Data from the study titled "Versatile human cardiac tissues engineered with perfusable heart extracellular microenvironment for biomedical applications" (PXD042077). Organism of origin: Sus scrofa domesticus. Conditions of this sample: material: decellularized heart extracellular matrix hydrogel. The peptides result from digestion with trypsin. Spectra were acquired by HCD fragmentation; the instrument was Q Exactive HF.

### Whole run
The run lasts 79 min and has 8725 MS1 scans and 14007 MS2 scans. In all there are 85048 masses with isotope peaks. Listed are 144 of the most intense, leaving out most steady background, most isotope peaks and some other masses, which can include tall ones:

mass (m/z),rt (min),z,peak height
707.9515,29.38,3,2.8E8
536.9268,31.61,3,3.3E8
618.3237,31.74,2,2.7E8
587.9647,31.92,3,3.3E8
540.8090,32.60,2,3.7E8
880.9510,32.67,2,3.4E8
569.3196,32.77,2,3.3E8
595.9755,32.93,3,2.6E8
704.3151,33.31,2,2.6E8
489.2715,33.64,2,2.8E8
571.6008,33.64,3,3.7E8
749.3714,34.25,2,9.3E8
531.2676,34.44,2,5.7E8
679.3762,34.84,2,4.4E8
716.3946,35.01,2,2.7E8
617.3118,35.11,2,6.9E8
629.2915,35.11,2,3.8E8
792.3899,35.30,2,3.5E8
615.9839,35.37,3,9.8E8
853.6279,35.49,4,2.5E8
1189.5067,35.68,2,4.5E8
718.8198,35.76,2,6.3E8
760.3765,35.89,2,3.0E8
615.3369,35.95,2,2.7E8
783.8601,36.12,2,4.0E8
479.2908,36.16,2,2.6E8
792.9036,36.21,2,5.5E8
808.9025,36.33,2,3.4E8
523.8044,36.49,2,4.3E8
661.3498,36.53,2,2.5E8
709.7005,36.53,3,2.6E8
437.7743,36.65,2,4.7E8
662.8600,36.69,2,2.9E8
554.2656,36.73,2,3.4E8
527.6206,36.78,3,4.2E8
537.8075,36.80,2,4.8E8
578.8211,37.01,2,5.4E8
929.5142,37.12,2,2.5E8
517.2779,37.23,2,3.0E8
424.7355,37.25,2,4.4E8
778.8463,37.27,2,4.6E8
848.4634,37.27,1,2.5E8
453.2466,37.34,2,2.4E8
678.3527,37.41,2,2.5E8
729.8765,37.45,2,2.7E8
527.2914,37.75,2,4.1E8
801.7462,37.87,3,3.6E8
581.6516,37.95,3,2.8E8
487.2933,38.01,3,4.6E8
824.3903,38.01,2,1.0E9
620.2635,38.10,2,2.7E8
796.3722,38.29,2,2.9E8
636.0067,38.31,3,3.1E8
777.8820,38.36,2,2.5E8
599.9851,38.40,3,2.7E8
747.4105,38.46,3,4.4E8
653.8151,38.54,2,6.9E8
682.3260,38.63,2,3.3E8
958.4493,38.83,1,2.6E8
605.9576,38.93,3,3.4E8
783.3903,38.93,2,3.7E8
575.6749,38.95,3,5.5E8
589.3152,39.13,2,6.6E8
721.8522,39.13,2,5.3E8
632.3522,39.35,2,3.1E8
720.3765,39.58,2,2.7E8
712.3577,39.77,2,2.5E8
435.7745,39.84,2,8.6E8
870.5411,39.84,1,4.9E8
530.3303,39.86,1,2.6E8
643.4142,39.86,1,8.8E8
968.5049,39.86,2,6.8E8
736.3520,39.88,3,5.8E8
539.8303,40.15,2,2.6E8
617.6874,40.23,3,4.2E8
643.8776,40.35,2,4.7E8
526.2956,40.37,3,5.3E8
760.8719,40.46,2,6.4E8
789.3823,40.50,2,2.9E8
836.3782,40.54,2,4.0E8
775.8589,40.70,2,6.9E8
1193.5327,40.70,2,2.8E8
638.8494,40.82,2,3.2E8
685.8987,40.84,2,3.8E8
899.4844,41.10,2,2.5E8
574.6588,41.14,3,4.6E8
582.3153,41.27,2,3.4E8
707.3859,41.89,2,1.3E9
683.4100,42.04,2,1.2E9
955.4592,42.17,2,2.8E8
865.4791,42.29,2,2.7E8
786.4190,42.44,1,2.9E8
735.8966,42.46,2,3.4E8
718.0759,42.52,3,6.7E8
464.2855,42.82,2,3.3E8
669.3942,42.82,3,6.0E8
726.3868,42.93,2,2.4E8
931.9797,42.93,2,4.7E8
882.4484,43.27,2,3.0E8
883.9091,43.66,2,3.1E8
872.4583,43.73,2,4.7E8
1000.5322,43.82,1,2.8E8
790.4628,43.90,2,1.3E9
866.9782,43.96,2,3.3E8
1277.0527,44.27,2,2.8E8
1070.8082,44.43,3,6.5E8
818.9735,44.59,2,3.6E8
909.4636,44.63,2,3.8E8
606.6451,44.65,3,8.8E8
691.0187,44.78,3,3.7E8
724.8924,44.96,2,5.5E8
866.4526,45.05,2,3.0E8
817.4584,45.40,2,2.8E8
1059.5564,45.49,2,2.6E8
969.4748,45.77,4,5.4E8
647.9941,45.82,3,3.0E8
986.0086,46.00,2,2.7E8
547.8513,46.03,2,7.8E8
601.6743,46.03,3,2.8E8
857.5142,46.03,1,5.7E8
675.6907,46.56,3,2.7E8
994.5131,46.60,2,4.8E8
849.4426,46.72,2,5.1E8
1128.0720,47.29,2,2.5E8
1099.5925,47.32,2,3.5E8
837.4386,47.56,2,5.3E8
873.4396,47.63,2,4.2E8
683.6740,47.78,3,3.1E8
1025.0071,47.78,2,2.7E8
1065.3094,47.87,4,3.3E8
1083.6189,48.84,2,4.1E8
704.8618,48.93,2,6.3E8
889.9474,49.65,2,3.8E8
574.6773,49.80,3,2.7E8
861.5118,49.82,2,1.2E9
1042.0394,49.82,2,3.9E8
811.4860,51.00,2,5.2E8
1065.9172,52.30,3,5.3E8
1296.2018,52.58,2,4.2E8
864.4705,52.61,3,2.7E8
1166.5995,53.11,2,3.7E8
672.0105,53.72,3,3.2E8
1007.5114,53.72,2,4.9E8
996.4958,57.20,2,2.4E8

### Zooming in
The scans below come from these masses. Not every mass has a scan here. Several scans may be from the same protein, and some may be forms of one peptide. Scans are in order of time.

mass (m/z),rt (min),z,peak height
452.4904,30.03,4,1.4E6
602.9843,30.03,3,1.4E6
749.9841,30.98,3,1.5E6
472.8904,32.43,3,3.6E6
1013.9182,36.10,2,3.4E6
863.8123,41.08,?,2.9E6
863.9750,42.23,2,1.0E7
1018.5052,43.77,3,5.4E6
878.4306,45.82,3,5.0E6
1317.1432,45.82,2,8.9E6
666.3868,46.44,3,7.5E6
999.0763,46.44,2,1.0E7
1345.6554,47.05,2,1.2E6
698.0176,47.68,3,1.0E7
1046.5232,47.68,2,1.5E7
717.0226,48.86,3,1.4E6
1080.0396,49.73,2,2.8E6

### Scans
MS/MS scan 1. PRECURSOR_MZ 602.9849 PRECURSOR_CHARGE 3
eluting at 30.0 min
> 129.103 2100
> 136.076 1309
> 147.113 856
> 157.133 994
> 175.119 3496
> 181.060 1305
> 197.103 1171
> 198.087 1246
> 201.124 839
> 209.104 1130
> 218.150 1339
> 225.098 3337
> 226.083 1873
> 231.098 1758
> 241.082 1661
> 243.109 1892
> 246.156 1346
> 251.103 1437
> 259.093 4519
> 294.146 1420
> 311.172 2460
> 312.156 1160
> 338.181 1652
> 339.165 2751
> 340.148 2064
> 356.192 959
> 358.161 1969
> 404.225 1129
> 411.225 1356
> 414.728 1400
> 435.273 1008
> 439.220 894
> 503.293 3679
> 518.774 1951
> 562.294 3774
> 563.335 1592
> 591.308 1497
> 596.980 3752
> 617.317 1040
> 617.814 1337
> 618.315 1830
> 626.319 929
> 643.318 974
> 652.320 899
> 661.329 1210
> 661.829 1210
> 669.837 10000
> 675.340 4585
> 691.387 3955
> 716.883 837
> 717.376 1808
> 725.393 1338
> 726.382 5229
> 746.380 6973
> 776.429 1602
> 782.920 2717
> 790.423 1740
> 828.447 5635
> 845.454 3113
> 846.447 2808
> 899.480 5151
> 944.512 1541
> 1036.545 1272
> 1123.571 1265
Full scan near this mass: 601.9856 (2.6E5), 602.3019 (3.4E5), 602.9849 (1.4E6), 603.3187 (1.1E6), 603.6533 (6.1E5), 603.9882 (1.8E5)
What each peak is:
y1 175.119
y3 435.273
y4 563.335
y5 691.387
y6 828.447
y6(2+) 414.728
y7 899.480
y8 1036.545
y8(2+) 518.774
y9 1123.571
y9(2+) 562.294
y10(2+) 626.319
y11(2+) 669.837
y12(2+) 726.382
y13(2+) 782.920
b2 243.109
b3 356.192
y10-H2O(2+) 617.317
y10-NH3(2+) 617.814
y11-NH3(2+) 661.329
y12-H2O(2+) 717.376
b2-H2O 225.098
b2-NH3 226.083
b3-H2O 338.181
b3-NH3 339.165
prec-H2O(3+) 596.980
int. LS 201.124
int. HA 209.104
y10-NH3(2+) iso1 618.315
y11-NH3(2+) iso1 661.829
Assignment: QNLLSQSHAHQQFLR - firm

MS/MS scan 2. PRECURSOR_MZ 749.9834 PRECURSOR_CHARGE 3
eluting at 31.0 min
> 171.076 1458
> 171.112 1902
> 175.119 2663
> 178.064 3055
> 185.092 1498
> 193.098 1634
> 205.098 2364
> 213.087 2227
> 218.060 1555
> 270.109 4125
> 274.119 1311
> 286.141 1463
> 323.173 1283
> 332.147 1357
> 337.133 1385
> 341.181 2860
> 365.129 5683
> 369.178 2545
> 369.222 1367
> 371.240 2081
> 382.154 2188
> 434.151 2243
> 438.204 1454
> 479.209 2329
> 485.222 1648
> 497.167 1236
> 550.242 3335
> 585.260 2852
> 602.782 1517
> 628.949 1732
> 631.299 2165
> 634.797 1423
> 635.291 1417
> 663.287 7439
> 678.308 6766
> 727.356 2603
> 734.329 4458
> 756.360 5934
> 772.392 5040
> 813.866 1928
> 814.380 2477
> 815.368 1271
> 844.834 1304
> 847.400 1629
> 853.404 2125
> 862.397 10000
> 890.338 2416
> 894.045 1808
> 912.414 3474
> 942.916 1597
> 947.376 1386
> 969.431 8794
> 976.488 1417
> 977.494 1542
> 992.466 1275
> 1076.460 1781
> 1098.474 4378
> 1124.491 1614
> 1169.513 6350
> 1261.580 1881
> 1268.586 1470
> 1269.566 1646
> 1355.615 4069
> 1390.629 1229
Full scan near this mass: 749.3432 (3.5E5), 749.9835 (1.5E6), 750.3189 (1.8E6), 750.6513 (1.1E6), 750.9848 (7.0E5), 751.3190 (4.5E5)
What each peak is:
y1 175.119
y4 479.209
y5 550.242
y6 678.308
y7 815.368
y8 912.414
y9 969.431
y9(2+) 485.222
y10 1098.474
y11 1169.513
y11(2+) 585.260
y12 1268.586
y12(2+) 634.797
y13 1355.615
y15(2+) 756.360
y16(2+) 813.866
y17(2+) 862.397
b2 205.098
b3 365.129
y17-H2O(2+) 853.404
a3 337.133
int. VA 171.112
int. PD-CO 185.092
int. PD 213.087
int. GC[Carbamidomethyl] 218.060
int. PDG 270.109
int. PDGV 369.178
Assignment: FGC[Carbamidomethyl]C[Carbamidomethyl]PDGVSVAEGPHQAGC[Carbamidomethyl]SR - firm

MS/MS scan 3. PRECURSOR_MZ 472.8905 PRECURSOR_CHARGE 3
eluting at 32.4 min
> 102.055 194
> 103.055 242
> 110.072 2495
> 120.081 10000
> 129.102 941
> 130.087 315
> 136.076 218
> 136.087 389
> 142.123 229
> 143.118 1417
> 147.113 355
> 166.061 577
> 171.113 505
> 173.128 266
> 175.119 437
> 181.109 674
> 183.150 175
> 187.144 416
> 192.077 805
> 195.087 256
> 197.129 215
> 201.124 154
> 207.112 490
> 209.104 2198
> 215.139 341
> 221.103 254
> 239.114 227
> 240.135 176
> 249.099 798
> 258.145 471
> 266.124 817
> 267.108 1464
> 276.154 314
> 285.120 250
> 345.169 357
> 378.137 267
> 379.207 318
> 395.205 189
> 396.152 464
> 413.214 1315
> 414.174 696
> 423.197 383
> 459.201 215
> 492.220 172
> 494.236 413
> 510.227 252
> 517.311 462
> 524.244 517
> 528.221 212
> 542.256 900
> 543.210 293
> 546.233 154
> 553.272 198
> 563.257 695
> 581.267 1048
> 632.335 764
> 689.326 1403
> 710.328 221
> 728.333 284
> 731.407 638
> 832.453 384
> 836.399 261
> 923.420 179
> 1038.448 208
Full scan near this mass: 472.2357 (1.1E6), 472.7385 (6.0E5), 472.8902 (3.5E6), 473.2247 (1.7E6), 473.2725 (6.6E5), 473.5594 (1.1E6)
What each peak is:
y1 147.113
y2 276.154
y3 413.214
y3(2+) 207.112
y4 542.256
y5 689.326
y5(2+) 345.169
y6 836.399
y7 923.420
y8 1038.448
b2 209.104
b3 266.124
b4 379.207
b5 494.236
b6 581.267
b7 728.333
y1-H2O 129.102
y1-NH3 130.087
y2-H2O 258.145
y3-H2O 395.205
y4-H2O 524.244
b6-H2O 563.257
b7-H2O 710.328
a2 181.109
a6 553.272
int. GL-CO 143.118
int. GL 171.113
int. HG 195.087
int. EH-CO 239.114
int. EH-H2O 249.099
int. EH 267.108
int. EHE 396.152
int. FEH 414.174
int. HGLD 423.197
imm E 102.055
imm H 110.072
imm F 120.081
Assignment: AHGLDSFFEHEK - firm
Probably co-isolated: LTVDSAIAR, 2+, precursor 473.27. Ions: y1 175.119, b2 215.139, y5 517.311, y6 632.335, y7 731.407, y8 832.453

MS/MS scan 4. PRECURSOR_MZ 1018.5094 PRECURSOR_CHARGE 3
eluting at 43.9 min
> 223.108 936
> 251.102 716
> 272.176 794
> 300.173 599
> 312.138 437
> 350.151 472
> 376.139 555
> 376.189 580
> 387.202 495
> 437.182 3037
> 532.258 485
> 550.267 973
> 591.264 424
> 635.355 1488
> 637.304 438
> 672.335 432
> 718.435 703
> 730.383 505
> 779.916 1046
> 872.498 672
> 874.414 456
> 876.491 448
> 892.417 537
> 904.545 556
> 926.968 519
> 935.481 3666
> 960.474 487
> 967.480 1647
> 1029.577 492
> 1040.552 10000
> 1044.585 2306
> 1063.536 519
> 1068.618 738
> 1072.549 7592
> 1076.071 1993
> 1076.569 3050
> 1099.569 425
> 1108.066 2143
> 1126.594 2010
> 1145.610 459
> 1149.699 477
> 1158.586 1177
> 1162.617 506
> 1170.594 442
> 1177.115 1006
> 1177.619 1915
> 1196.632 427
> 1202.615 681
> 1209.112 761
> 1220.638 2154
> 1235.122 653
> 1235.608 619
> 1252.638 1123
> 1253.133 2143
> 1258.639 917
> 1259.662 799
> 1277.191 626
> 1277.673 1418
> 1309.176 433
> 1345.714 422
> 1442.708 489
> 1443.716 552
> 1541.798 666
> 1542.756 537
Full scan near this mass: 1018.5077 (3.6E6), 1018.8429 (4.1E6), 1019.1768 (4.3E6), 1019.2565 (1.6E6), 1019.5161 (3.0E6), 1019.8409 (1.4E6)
What each peak is:
y5 635.355
y7 904.545
y9 1162.617
y13(2+) 779.916
y16(2+) 967.480
y18(2+) 1072.549
y19(2+) 1108.066
y20(2+) 1158.586
y21(2+) 1209.112
y22(2+) 1252.638
y23(2+) 1309.176
b2 251.102
b3 437.182
b4 550.267
b5 637.304
y9-NH3 1145.610
y13-NH3 1541.798
y16-CH4SO(2+) 935.481
y18-CH4SO(2+) 1040.552
y18-H2O(2+) 1063.536
y19-CH4SO(2+) 1076.071
y19-NH3(2+) 1099.569
y20-CH4SO(2+) 1126.594
y21-CH4SO(2+) 1177.115
y22-CH4SO(2+) 1220.638
b4-H2O 532.258
b8-H2O 892.417
a2 223.108
int. PM[Oxidation]M 376.139
int. WLS 387.202
y19-CH4SO(2+) iso1 1076.569
y21-CH4SO(2+) iso1 1177.619
y22(2+) iso1 1253.133
Assignment: SYWLSTTAPLPM[Oxidation]MPVAEEEIRPYISR - tentative / SYWLSTTAPLPMM[Oxidation]PVAEEEIRPYISR - tentative
Localization is not certain.

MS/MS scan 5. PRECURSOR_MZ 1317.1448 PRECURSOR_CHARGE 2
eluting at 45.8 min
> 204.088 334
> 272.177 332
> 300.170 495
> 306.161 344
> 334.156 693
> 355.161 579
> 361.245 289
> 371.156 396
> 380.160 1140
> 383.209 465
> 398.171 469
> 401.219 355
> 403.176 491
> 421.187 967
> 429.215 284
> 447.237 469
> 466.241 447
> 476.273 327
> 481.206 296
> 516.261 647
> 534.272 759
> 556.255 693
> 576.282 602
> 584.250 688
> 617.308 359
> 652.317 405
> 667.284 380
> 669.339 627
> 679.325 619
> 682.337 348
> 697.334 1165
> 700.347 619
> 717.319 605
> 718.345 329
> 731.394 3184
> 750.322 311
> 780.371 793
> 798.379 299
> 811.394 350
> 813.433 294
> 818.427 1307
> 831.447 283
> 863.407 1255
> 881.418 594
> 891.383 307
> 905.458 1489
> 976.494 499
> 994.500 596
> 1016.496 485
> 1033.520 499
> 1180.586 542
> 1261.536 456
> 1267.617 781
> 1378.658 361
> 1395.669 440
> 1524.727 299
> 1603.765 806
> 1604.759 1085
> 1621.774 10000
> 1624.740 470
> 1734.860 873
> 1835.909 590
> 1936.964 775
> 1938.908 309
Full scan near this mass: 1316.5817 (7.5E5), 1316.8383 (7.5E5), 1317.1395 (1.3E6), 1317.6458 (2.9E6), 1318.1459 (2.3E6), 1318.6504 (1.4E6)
What each peak is:
y3 361.245
y4 476.273
y7 731.394
y8 818.427
y9 905.458
y10 1033.520
y11 1180.586
y12 1267.617
y13 1395.669
y14 1524.727
y15 1621.774
y15(2+) 811.394
y16 1734.860
y17 1835.909
y18 1936.964
b3 398.171
b4 584.250
b5 697.334
b6 798.379
y6-NH3 617.308
y10-NH3 1016.496
y13-NH3 1378.658
y15-H2O 1603.765
y15-NH3 1604.759
b3-H2O 380.160
b5-H2O 679.325
b6-H2O 780.371
b7-H2O 881.418
b8-H2O 994.500
a4 556.255
a5 669.339
int. WL-CO 272.177
int. WL 300.170
int. FW-CO 306.161
int. FW 334.156
int. PEQ 355.161
int. PSAD 371.156
int. WLT-H2O 383.209
int. WLT 401.219
int. SFW-H2O 403.176
int. SFW 421.187
int. FWL 447.237
int. SFWL 534.272
int. PEQSFQ 717.319
Assignment: YSFWLTTIPEQSFQSSPSADTLK - firm

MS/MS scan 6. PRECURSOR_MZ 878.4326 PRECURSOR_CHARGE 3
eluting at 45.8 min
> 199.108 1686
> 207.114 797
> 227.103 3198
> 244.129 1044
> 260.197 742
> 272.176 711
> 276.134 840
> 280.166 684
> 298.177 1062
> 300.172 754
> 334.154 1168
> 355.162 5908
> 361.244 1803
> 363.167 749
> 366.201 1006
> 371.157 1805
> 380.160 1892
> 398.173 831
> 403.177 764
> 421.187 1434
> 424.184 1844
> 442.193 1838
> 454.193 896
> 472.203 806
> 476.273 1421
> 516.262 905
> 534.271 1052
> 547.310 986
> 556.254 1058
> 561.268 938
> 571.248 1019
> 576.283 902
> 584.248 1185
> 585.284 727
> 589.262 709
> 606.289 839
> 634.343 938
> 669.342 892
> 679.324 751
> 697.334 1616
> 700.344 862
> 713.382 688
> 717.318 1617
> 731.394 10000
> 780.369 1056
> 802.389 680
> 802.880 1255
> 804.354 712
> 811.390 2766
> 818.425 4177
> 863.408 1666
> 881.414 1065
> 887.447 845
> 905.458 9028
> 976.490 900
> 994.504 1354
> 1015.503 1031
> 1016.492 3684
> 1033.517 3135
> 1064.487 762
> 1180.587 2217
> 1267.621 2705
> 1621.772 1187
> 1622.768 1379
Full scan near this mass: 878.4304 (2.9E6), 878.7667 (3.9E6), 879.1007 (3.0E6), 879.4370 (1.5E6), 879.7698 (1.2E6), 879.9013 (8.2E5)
Same neutral mass as scan 5, in a different charge state and at about the same time. The peaks in common include that scan's y7, y8, y9, y10, y11, y12, y15 and y15(2+).
What each peak is:
y2 260.197
y3 361.244
y4 476.273
y5 547.310
y6 634.343
y7 731.394
y7(2+) 366.201
y8 818.425
y9 905.458
y10 1033.517
y11 1180.587
y12 1267.621
y15 1621.772
y15(2+) 811.390
b3 398.173
b4 584.248
b5 697.334
y7-H2O 713.382
y9-H2O 887.447
y10-H2O 1015.503
y10-NH3 1016.492
y15-H2O(2+) 802.389
y15-NH3(2+) 802.880
b3-H2O 380.160
b5-H2O 679.324
b6-H2O 780.369
b7-H2O 881.414
b8-H2O 994.504
a4 556.254
a5 669.342
int. PE-CO 199.108
int. PE 227.103
int. WL-CO 272.176
int. FQ 276.134
int. WL 300.172
int. FW 334.154
int. PEQ 355.162
int. QSF 363.167
int. PSAD 371.157
int. SFW-H2O 403.177
int. SFW 421.187
int. PEQS 442.193
int. PSADT 472.203
int. SFWL 534.271
int. PEQSF 589.262
int. PEQSFQ 717.318
y15 iso1 1622.768
Assignment: YSFWLTTIPEQSFQSSPSADTLK - firm

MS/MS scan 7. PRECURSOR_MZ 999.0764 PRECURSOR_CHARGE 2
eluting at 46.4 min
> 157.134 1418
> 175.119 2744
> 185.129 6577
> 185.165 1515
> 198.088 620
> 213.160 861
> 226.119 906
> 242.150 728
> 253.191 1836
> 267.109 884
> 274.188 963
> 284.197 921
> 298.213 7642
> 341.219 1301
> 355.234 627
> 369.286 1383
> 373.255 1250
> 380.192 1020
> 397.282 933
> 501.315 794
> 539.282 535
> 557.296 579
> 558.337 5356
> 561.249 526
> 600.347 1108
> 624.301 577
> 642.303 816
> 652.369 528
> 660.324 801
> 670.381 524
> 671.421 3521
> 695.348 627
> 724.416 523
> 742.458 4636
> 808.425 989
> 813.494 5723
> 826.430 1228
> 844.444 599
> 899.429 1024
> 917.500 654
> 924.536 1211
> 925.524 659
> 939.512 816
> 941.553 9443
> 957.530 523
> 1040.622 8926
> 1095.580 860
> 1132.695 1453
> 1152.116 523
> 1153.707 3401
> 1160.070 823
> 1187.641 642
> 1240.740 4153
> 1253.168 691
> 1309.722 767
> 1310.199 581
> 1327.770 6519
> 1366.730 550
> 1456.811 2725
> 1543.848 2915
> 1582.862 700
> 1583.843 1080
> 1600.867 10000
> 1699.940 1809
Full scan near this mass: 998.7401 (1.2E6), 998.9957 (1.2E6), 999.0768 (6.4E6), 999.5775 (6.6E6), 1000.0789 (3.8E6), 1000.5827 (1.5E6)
What each peak is:
y1 175.119
y2 274.188
y3 373.255
y4 501.315
y5 558.337
y6 671.421
y7 742.458
y8 813.494
y9 941.553
y10 1040.622
y11 1153.707
y12 1240.740
y13 1327.770
y14 1456.811
y15 1543.848
y16 1600.867
y17 1699.940
b2 185.129
b3 298.213
b4 397.282
b7 670.381
b9 844.444
b10 957.530
y9-NH3 924.536
y16-H2O 1582.862
y16-NH3 1583.843
b7-H2O 652.369
b9-H2O 826.430
b10-H2O 939.512
a2 157.134
a4 369.286
int. LV-CO 185.165
int. LV 213.160
int. ALG 242.150
int. ALV 284.197
int. LVQ 341.219
Assignment: IALVGSESSLVQAALGQVVR - firm

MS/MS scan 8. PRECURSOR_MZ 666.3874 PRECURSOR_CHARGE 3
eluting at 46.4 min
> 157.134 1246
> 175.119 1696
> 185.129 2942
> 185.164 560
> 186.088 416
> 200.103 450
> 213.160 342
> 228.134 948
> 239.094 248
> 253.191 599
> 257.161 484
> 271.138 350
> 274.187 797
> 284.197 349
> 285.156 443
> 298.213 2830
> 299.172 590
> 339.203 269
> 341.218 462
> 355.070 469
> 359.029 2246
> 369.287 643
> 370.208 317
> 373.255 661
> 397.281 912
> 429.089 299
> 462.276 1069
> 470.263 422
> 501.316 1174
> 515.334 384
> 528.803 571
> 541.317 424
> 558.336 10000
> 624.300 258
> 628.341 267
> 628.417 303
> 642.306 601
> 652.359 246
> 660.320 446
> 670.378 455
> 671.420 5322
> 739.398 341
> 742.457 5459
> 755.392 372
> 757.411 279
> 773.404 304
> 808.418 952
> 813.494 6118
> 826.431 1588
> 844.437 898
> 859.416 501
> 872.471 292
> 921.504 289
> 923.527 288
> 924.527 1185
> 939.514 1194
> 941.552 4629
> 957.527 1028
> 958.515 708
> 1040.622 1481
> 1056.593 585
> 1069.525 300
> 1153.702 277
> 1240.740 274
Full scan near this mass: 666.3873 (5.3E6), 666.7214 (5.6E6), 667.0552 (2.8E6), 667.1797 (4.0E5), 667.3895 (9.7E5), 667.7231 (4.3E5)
Same neutral mass as scan 7, at another charge and at about the same time. Shared peaks include scan 7's y5, y6, y7, y8, y9, y10, y11 and y12.
What each peak is:
y1 175.119
y2 274.187
y3 373.255
y4 501.316
y5 558.336
y6 671.420
y7 742.457
y8 813.494
y9 941.552
y10 1040.622
y11 1153.702
y12 1240.740
b2 185.129
b3 298.213
b4 397.281
b7 670.378
b8 757.411
b9 844.437
b10 957.527
b11 1056.593
y2-NH3 257.161
y9-NH3 924.527
b8-H2O 739.398
b9-H2O 826.431
b10-H2O 939.514
a2 157.134
a4 369.287
int. LV-CO 185.164
int. GQ 186.088
int. QA 200.103
int. LV 213.160
int. VQ 228.134
int. QAA 271.138
int. ALV 284.197
int. GQV 285.156
int. VQA 299.172
int. LVQ 341.218
int. VQAA 370.208
Assignment: IALVGSESSLVQAALGQVVR - firm

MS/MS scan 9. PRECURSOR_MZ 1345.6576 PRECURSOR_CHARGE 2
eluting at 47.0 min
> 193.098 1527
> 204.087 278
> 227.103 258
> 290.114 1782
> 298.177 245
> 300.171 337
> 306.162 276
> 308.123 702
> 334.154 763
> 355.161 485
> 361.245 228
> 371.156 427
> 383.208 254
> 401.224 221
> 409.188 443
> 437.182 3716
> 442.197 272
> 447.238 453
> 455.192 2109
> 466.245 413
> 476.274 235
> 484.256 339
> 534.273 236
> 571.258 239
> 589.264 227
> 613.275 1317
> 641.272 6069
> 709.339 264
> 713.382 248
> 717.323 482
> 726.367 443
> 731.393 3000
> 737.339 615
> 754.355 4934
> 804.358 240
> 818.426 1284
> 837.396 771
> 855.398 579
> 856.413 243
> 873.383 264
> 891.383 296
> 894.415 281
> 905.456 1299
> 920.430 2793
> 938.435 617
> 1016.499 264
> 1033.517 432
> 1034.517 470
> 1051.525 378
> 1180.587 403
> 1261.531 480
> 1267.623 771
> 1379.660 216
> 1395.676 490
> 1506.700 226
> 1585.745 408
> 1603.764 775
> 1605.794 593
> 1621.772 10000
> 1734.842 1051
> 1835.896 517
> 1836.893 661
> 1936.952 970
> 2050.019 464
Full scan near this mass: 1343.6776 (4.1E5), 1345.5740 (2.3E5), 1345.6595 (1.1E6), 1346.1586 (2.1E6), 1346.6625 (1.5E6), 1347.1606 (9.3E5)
Compared with scan 6, this peptide measures about 57.02 Da heavier. The peaks in common include scan 6's y4, y7, y8, y9, y10, y11, y12 and y15. Moved by the same mass: scan 6's b3 to 455.192, b4 to 641.272, b5 to 754.355.
What each peak is:
y3 361.245
y4 476.274
y7 731.393
y8 818.426
y9 905.456
y10 1033.517
y11 1180.587
y12 1267.623
y13 1395.676
y15 1621.772
y16 1734.842
y17 1835.896
y18 1936.952
y19 2050.019
b2 308.123
b3 455.192
b4 641.272
b5 754.355
b6 855.398
y7-H2O 713.382
y10-NH3 1016.499
y14-H2O 1506.700
y15-H2O 1603.764
b2-H2O 290.114
b3-H2O 437.182
b6-H2O 837.396
b7-H2O 938.435
b8-H2O 1051.525
a1 193.098
a4 613.275
int. PE 227.103
int. WL 300.171
int. FW-CO 306.162
int. FW 334.154
int. PEQ 355.161
int. PSAD 371.156
int. PEQS 442.197
int. FWL 447.238
int. SFWL 534.273
int. PEQSF 589.264
int. PEQSFQ 717.323
y10 iso1 1034.517
y17 iso1 1836.893
Assignment: [Carbamidomethyl]-YSFWLTTIPEQSFQSSPSADTLK - fair

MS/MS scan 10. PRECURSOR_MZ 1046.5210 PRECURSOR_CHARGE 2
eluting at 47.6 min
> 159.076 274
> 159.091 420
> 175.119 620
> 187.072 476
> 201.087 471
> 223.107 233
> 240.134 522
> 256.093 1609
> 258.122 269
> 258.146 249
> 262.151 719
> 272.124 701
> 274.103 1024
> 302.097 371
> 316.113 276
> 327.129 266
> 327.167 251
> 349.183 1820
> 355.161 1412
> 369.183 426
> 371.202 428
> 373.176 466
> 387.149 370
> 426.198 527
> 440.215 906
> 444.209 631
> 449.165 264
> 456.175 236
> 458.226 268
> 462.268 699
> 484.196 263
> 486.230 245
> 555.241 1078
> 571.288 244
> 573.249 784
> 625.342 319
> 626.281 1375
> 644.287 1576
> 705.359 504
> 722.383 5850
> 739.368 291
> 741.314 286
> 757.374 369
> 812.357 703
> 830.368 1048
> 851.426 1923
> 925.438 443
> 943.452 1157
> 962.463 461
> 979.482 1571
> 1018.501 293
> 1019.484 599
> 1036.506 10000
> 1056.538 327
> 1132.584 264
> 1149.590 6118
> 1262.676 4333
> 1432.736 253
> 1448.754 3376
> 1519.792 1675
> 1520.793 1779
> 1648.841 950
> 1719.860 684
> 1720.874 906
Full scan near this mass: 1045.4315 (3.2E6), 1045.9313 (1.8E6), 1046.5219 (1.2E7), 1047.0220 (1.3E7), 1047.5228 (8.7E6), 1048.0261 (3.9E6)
What each peak is:
y1 175.119
y2 262.151
y3 349.183
y4 462.268
y6 722.383
y7 851.426
y8 979.482
y9 1036.506
y10 1149.590
y11 1262.676
y12 1448.754
y13 1519.792
y14 1648.841
y15 1719.860
b2 187.072
b3 274.103
b4 373.176
b5 444.209
b6 573.249
b7 644.287
b8 830.368
b9 943.452
b10 1056.538
y6-NH3 705.359
y8-NH3 962.463
y9-H2O 1018.501
y9-NH3 1019.484
b3-H2O 256.093
b4-H2O 355.161
b5-H2O 426.198
b6-H2O 555.241
b7-H2O 626.281
b8-H2O 812.357
b9-H2O 925.438
a2 159.076
int. AE 201.087
int. ASV-H2O 240.134
int. AW 258.122
int. ASV 258.146
int. AEA 272.124
imm W 159.091
y13 iso1 1520.793
y15 iso1 1720.874
Assignment: DASVAEAWLLGQEPYLSSR - firm

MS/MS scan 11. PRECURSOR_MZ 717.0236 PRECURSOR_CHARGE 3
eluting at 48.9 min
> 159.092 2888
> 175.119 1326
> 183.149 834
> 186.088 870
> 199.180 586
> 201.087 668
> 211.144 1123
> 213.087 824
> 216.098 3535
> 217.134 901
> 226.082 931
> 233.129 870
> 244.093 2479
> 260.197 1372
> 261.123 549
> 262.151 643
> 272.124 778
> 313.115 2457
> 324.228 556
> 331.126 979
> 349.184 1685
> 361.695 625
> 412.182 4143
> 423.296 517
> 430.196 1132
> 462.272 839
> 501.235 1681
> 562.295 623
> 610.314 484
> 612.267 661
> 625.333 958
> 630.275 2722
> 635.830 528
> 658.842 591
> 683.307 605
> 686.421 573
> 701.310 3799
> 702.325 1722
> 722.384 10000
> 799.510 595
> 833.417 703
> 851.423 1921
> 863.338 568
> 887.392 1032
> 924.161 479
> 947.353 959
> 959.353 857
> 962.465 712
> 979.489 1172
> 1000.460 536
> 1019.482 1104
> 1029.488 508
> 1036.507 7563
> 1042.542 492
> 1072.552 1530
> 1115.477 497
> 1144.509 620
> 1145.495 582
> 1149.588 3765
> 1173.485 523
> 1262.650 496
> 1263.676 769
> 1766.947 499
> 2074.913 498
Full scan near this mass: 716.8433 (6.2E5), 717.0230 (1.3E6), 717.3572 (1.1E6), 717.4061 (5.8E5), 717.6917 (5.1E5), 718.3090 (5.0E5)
Relative to scan 10, the neutral mass is about 57.02 Da heavier. The peaks in common include scan 10's y2, y3, y4, y6, y7, y8, y9 and y10. Shifted by that mass: that scan's b2 to 244.093, b3 to 331.126, b4 to 430.196, b5 to 501.235, b6 to 630.275.
What each peak is:
y1 175.119
y2 262.151
y3 349.184
y4 462.272
y5 625.333
y6 722.384
y6(2+) 361.695
y7 851.423
y8 979.489
y9 1036.507
y10 1149.588
b2 244.093
b3 331.126
b4 430.196
b5 501.235
b6 630.275
b7 701.310
b8 887.392
b9 1000.460
y7-H2O 833.417
y8-NH3 962.465
y9-NH3 1019.482
b2-H2O 226.082
b3-H2O 313.115
b4-H2O 412.182
b6-H2O 612.267
b7-H2O 683.307
a2 216.098
int. GQ 186.088
int. AE 201.087
int. PY-CO 233.129
int. PY 261.123
int. AEA 272.124
imm W 159.092
Assignment: [Carbamidomethyl]-DASVAEAWLLGQEPYLSSR - fair

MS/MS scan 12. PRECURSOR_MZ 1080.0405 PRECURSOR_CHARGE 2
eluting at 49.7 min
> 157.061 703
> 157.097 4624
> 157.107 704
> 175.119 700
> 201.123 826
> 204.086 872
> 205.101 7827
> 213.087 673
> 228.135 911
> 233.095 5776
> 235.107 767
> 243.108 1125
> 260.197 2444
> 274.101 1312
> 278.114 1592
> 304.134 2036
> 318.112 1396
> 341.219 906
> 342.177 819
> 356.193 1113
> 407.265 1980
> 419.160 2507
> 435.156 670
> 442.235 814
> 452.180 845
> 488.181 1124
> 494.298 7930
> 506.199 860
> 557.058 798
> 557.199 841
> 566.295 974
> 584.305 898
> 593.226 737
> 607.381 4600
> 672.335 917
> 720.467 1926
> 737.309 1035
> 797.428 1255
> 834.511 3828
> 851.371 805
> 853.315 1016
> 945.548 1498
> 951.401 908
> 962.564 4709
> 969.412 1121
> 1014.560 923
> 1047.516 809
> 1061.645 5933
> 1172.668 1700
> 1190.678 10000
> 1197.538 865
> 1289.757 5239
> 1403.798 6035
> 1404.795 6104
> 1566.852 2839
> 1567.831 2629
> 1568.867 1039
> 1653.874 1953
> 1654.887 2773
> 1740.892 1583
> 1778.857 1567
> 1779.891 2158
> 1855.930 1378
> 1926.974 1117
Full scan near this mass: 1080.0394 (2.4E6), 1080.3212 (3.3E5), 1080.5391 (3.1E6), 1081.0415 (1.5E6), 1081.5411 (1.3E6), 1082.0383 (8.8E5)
What each peak is:
y2 260.197
y3 407.265
y4 494.298
y5 607.381
y6 720.467
y7 834.511
y8 962.564
y9 1061.645
y10 1190.678
y11 1289.757
y12 1403.798
y13 1566.852
y14 1653.874
y15 1740.892
y16 1855.930
y17 1926.974
b2 233.095
b3 304.134
b4 419.160
b5 506.199
b6 593.226
b9 969.412
y8-NH3 945.548
y10-H2O 1172.668
b5-H2O 488.181
b8-NH3 853.315
b9-H2O 951.401
a2 205.101
int. LS 201.123
int. VQ 228.135
int. SF 235.107
int. QN 243.108
int. ADS 274.101
int. YN 278.114
int. MAD 318.112
int. NIL 341.219
int. VQN 342.177
int. QNI 356.193
int. SSYN 452.180
y12 iso1 1404.795
y14 iso1 1654.887
Assignment: TMADSSYNVEVQNILSFLK - firm

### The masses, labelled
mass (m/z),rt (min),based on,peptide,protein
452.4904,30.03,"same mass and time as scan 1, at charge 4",QNLLSQSHAHQQFLR,Spectrin beta chain (A0A480YNX2)
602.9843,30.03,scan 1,QNLLSQSHAHQQFLR,Spectrin beta chain (A0A480YNX2)
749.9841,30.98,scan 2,FGC[Carbamidomethyl]C[Carbamidomethyl]PDGVSVAEGPHQAGC[Carbamidomethyl]SR,Papilin (A0A8D0TYZ0)
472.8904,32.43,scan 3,AHGLDSFFEHEK,"5'-nucleotidase, cytosolic IA (A0A4X1VW19)"
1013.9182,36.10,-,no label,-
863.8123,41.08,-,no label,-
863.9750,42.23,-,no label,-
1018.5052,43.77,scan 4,SYWLSTTAPLPM[Oxidation]MPVAEEEIRPYISR (site uncertain),COL4A2
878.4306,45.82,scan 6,YSFWLTTIPEQSFQSSPSADTLK,COL4A2
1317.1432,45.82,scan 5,YSFWLTTIPEQSFQSSPSADTLK,COL4A2
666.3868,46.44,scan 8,IALVGSESSLVQAALGQVVR,Papilin (A0A8D0TYZ0)
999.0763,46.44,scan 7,IALVGSESSLVQAALGQVVR,Papilin (A0A8D0TYZ0)
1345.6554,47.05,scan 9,[Carbamidomethyl]-YSFWLTTIPEQSFQSSPSADTLK (uncertain),"COL4A2, if the peptide is right"
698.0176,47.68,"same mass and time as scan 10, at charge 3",DASVAEAWLLGQEPYLSSR,Spectrin beta chain (A0A480YNX2)
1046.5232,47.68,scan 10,DASVAEAWLLGQEPYLSSR,Spectrin beta chain (A0A480YNX2)
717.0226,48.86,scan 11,[Carbamidomethyl]-DASVAEAWLLGQEPYLSSR (uncertain),"Spectrin beta chain (A0A480YNX2), if the peptide is right"
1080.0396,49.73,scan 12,TMADSSYNVEVQNILSFLK,FERMT2

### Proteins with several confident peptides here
- Scans 1 and 10: 2 peptides of Spectrin beta chain (A0A480YNX2). These scans cover residues 1171-1185 and 2034-2052 of its 2373 residues. Scan 11 may belong here too.
- Scans 2, 7 and 8: 2 peptides of Papilin (A0A8D0TYZ0). These scans cover residues 679-699 and 925-944 of its 1325 residues.
- Scans 4, 5 and 6: 2 peptides of Collagen type IV alpha 2 chain (COL4A2, A0A8D1VPA3). These scans cover residues 1717-1742 and 1825-1847 of its 1865 residues. Scan 9 may belong here too.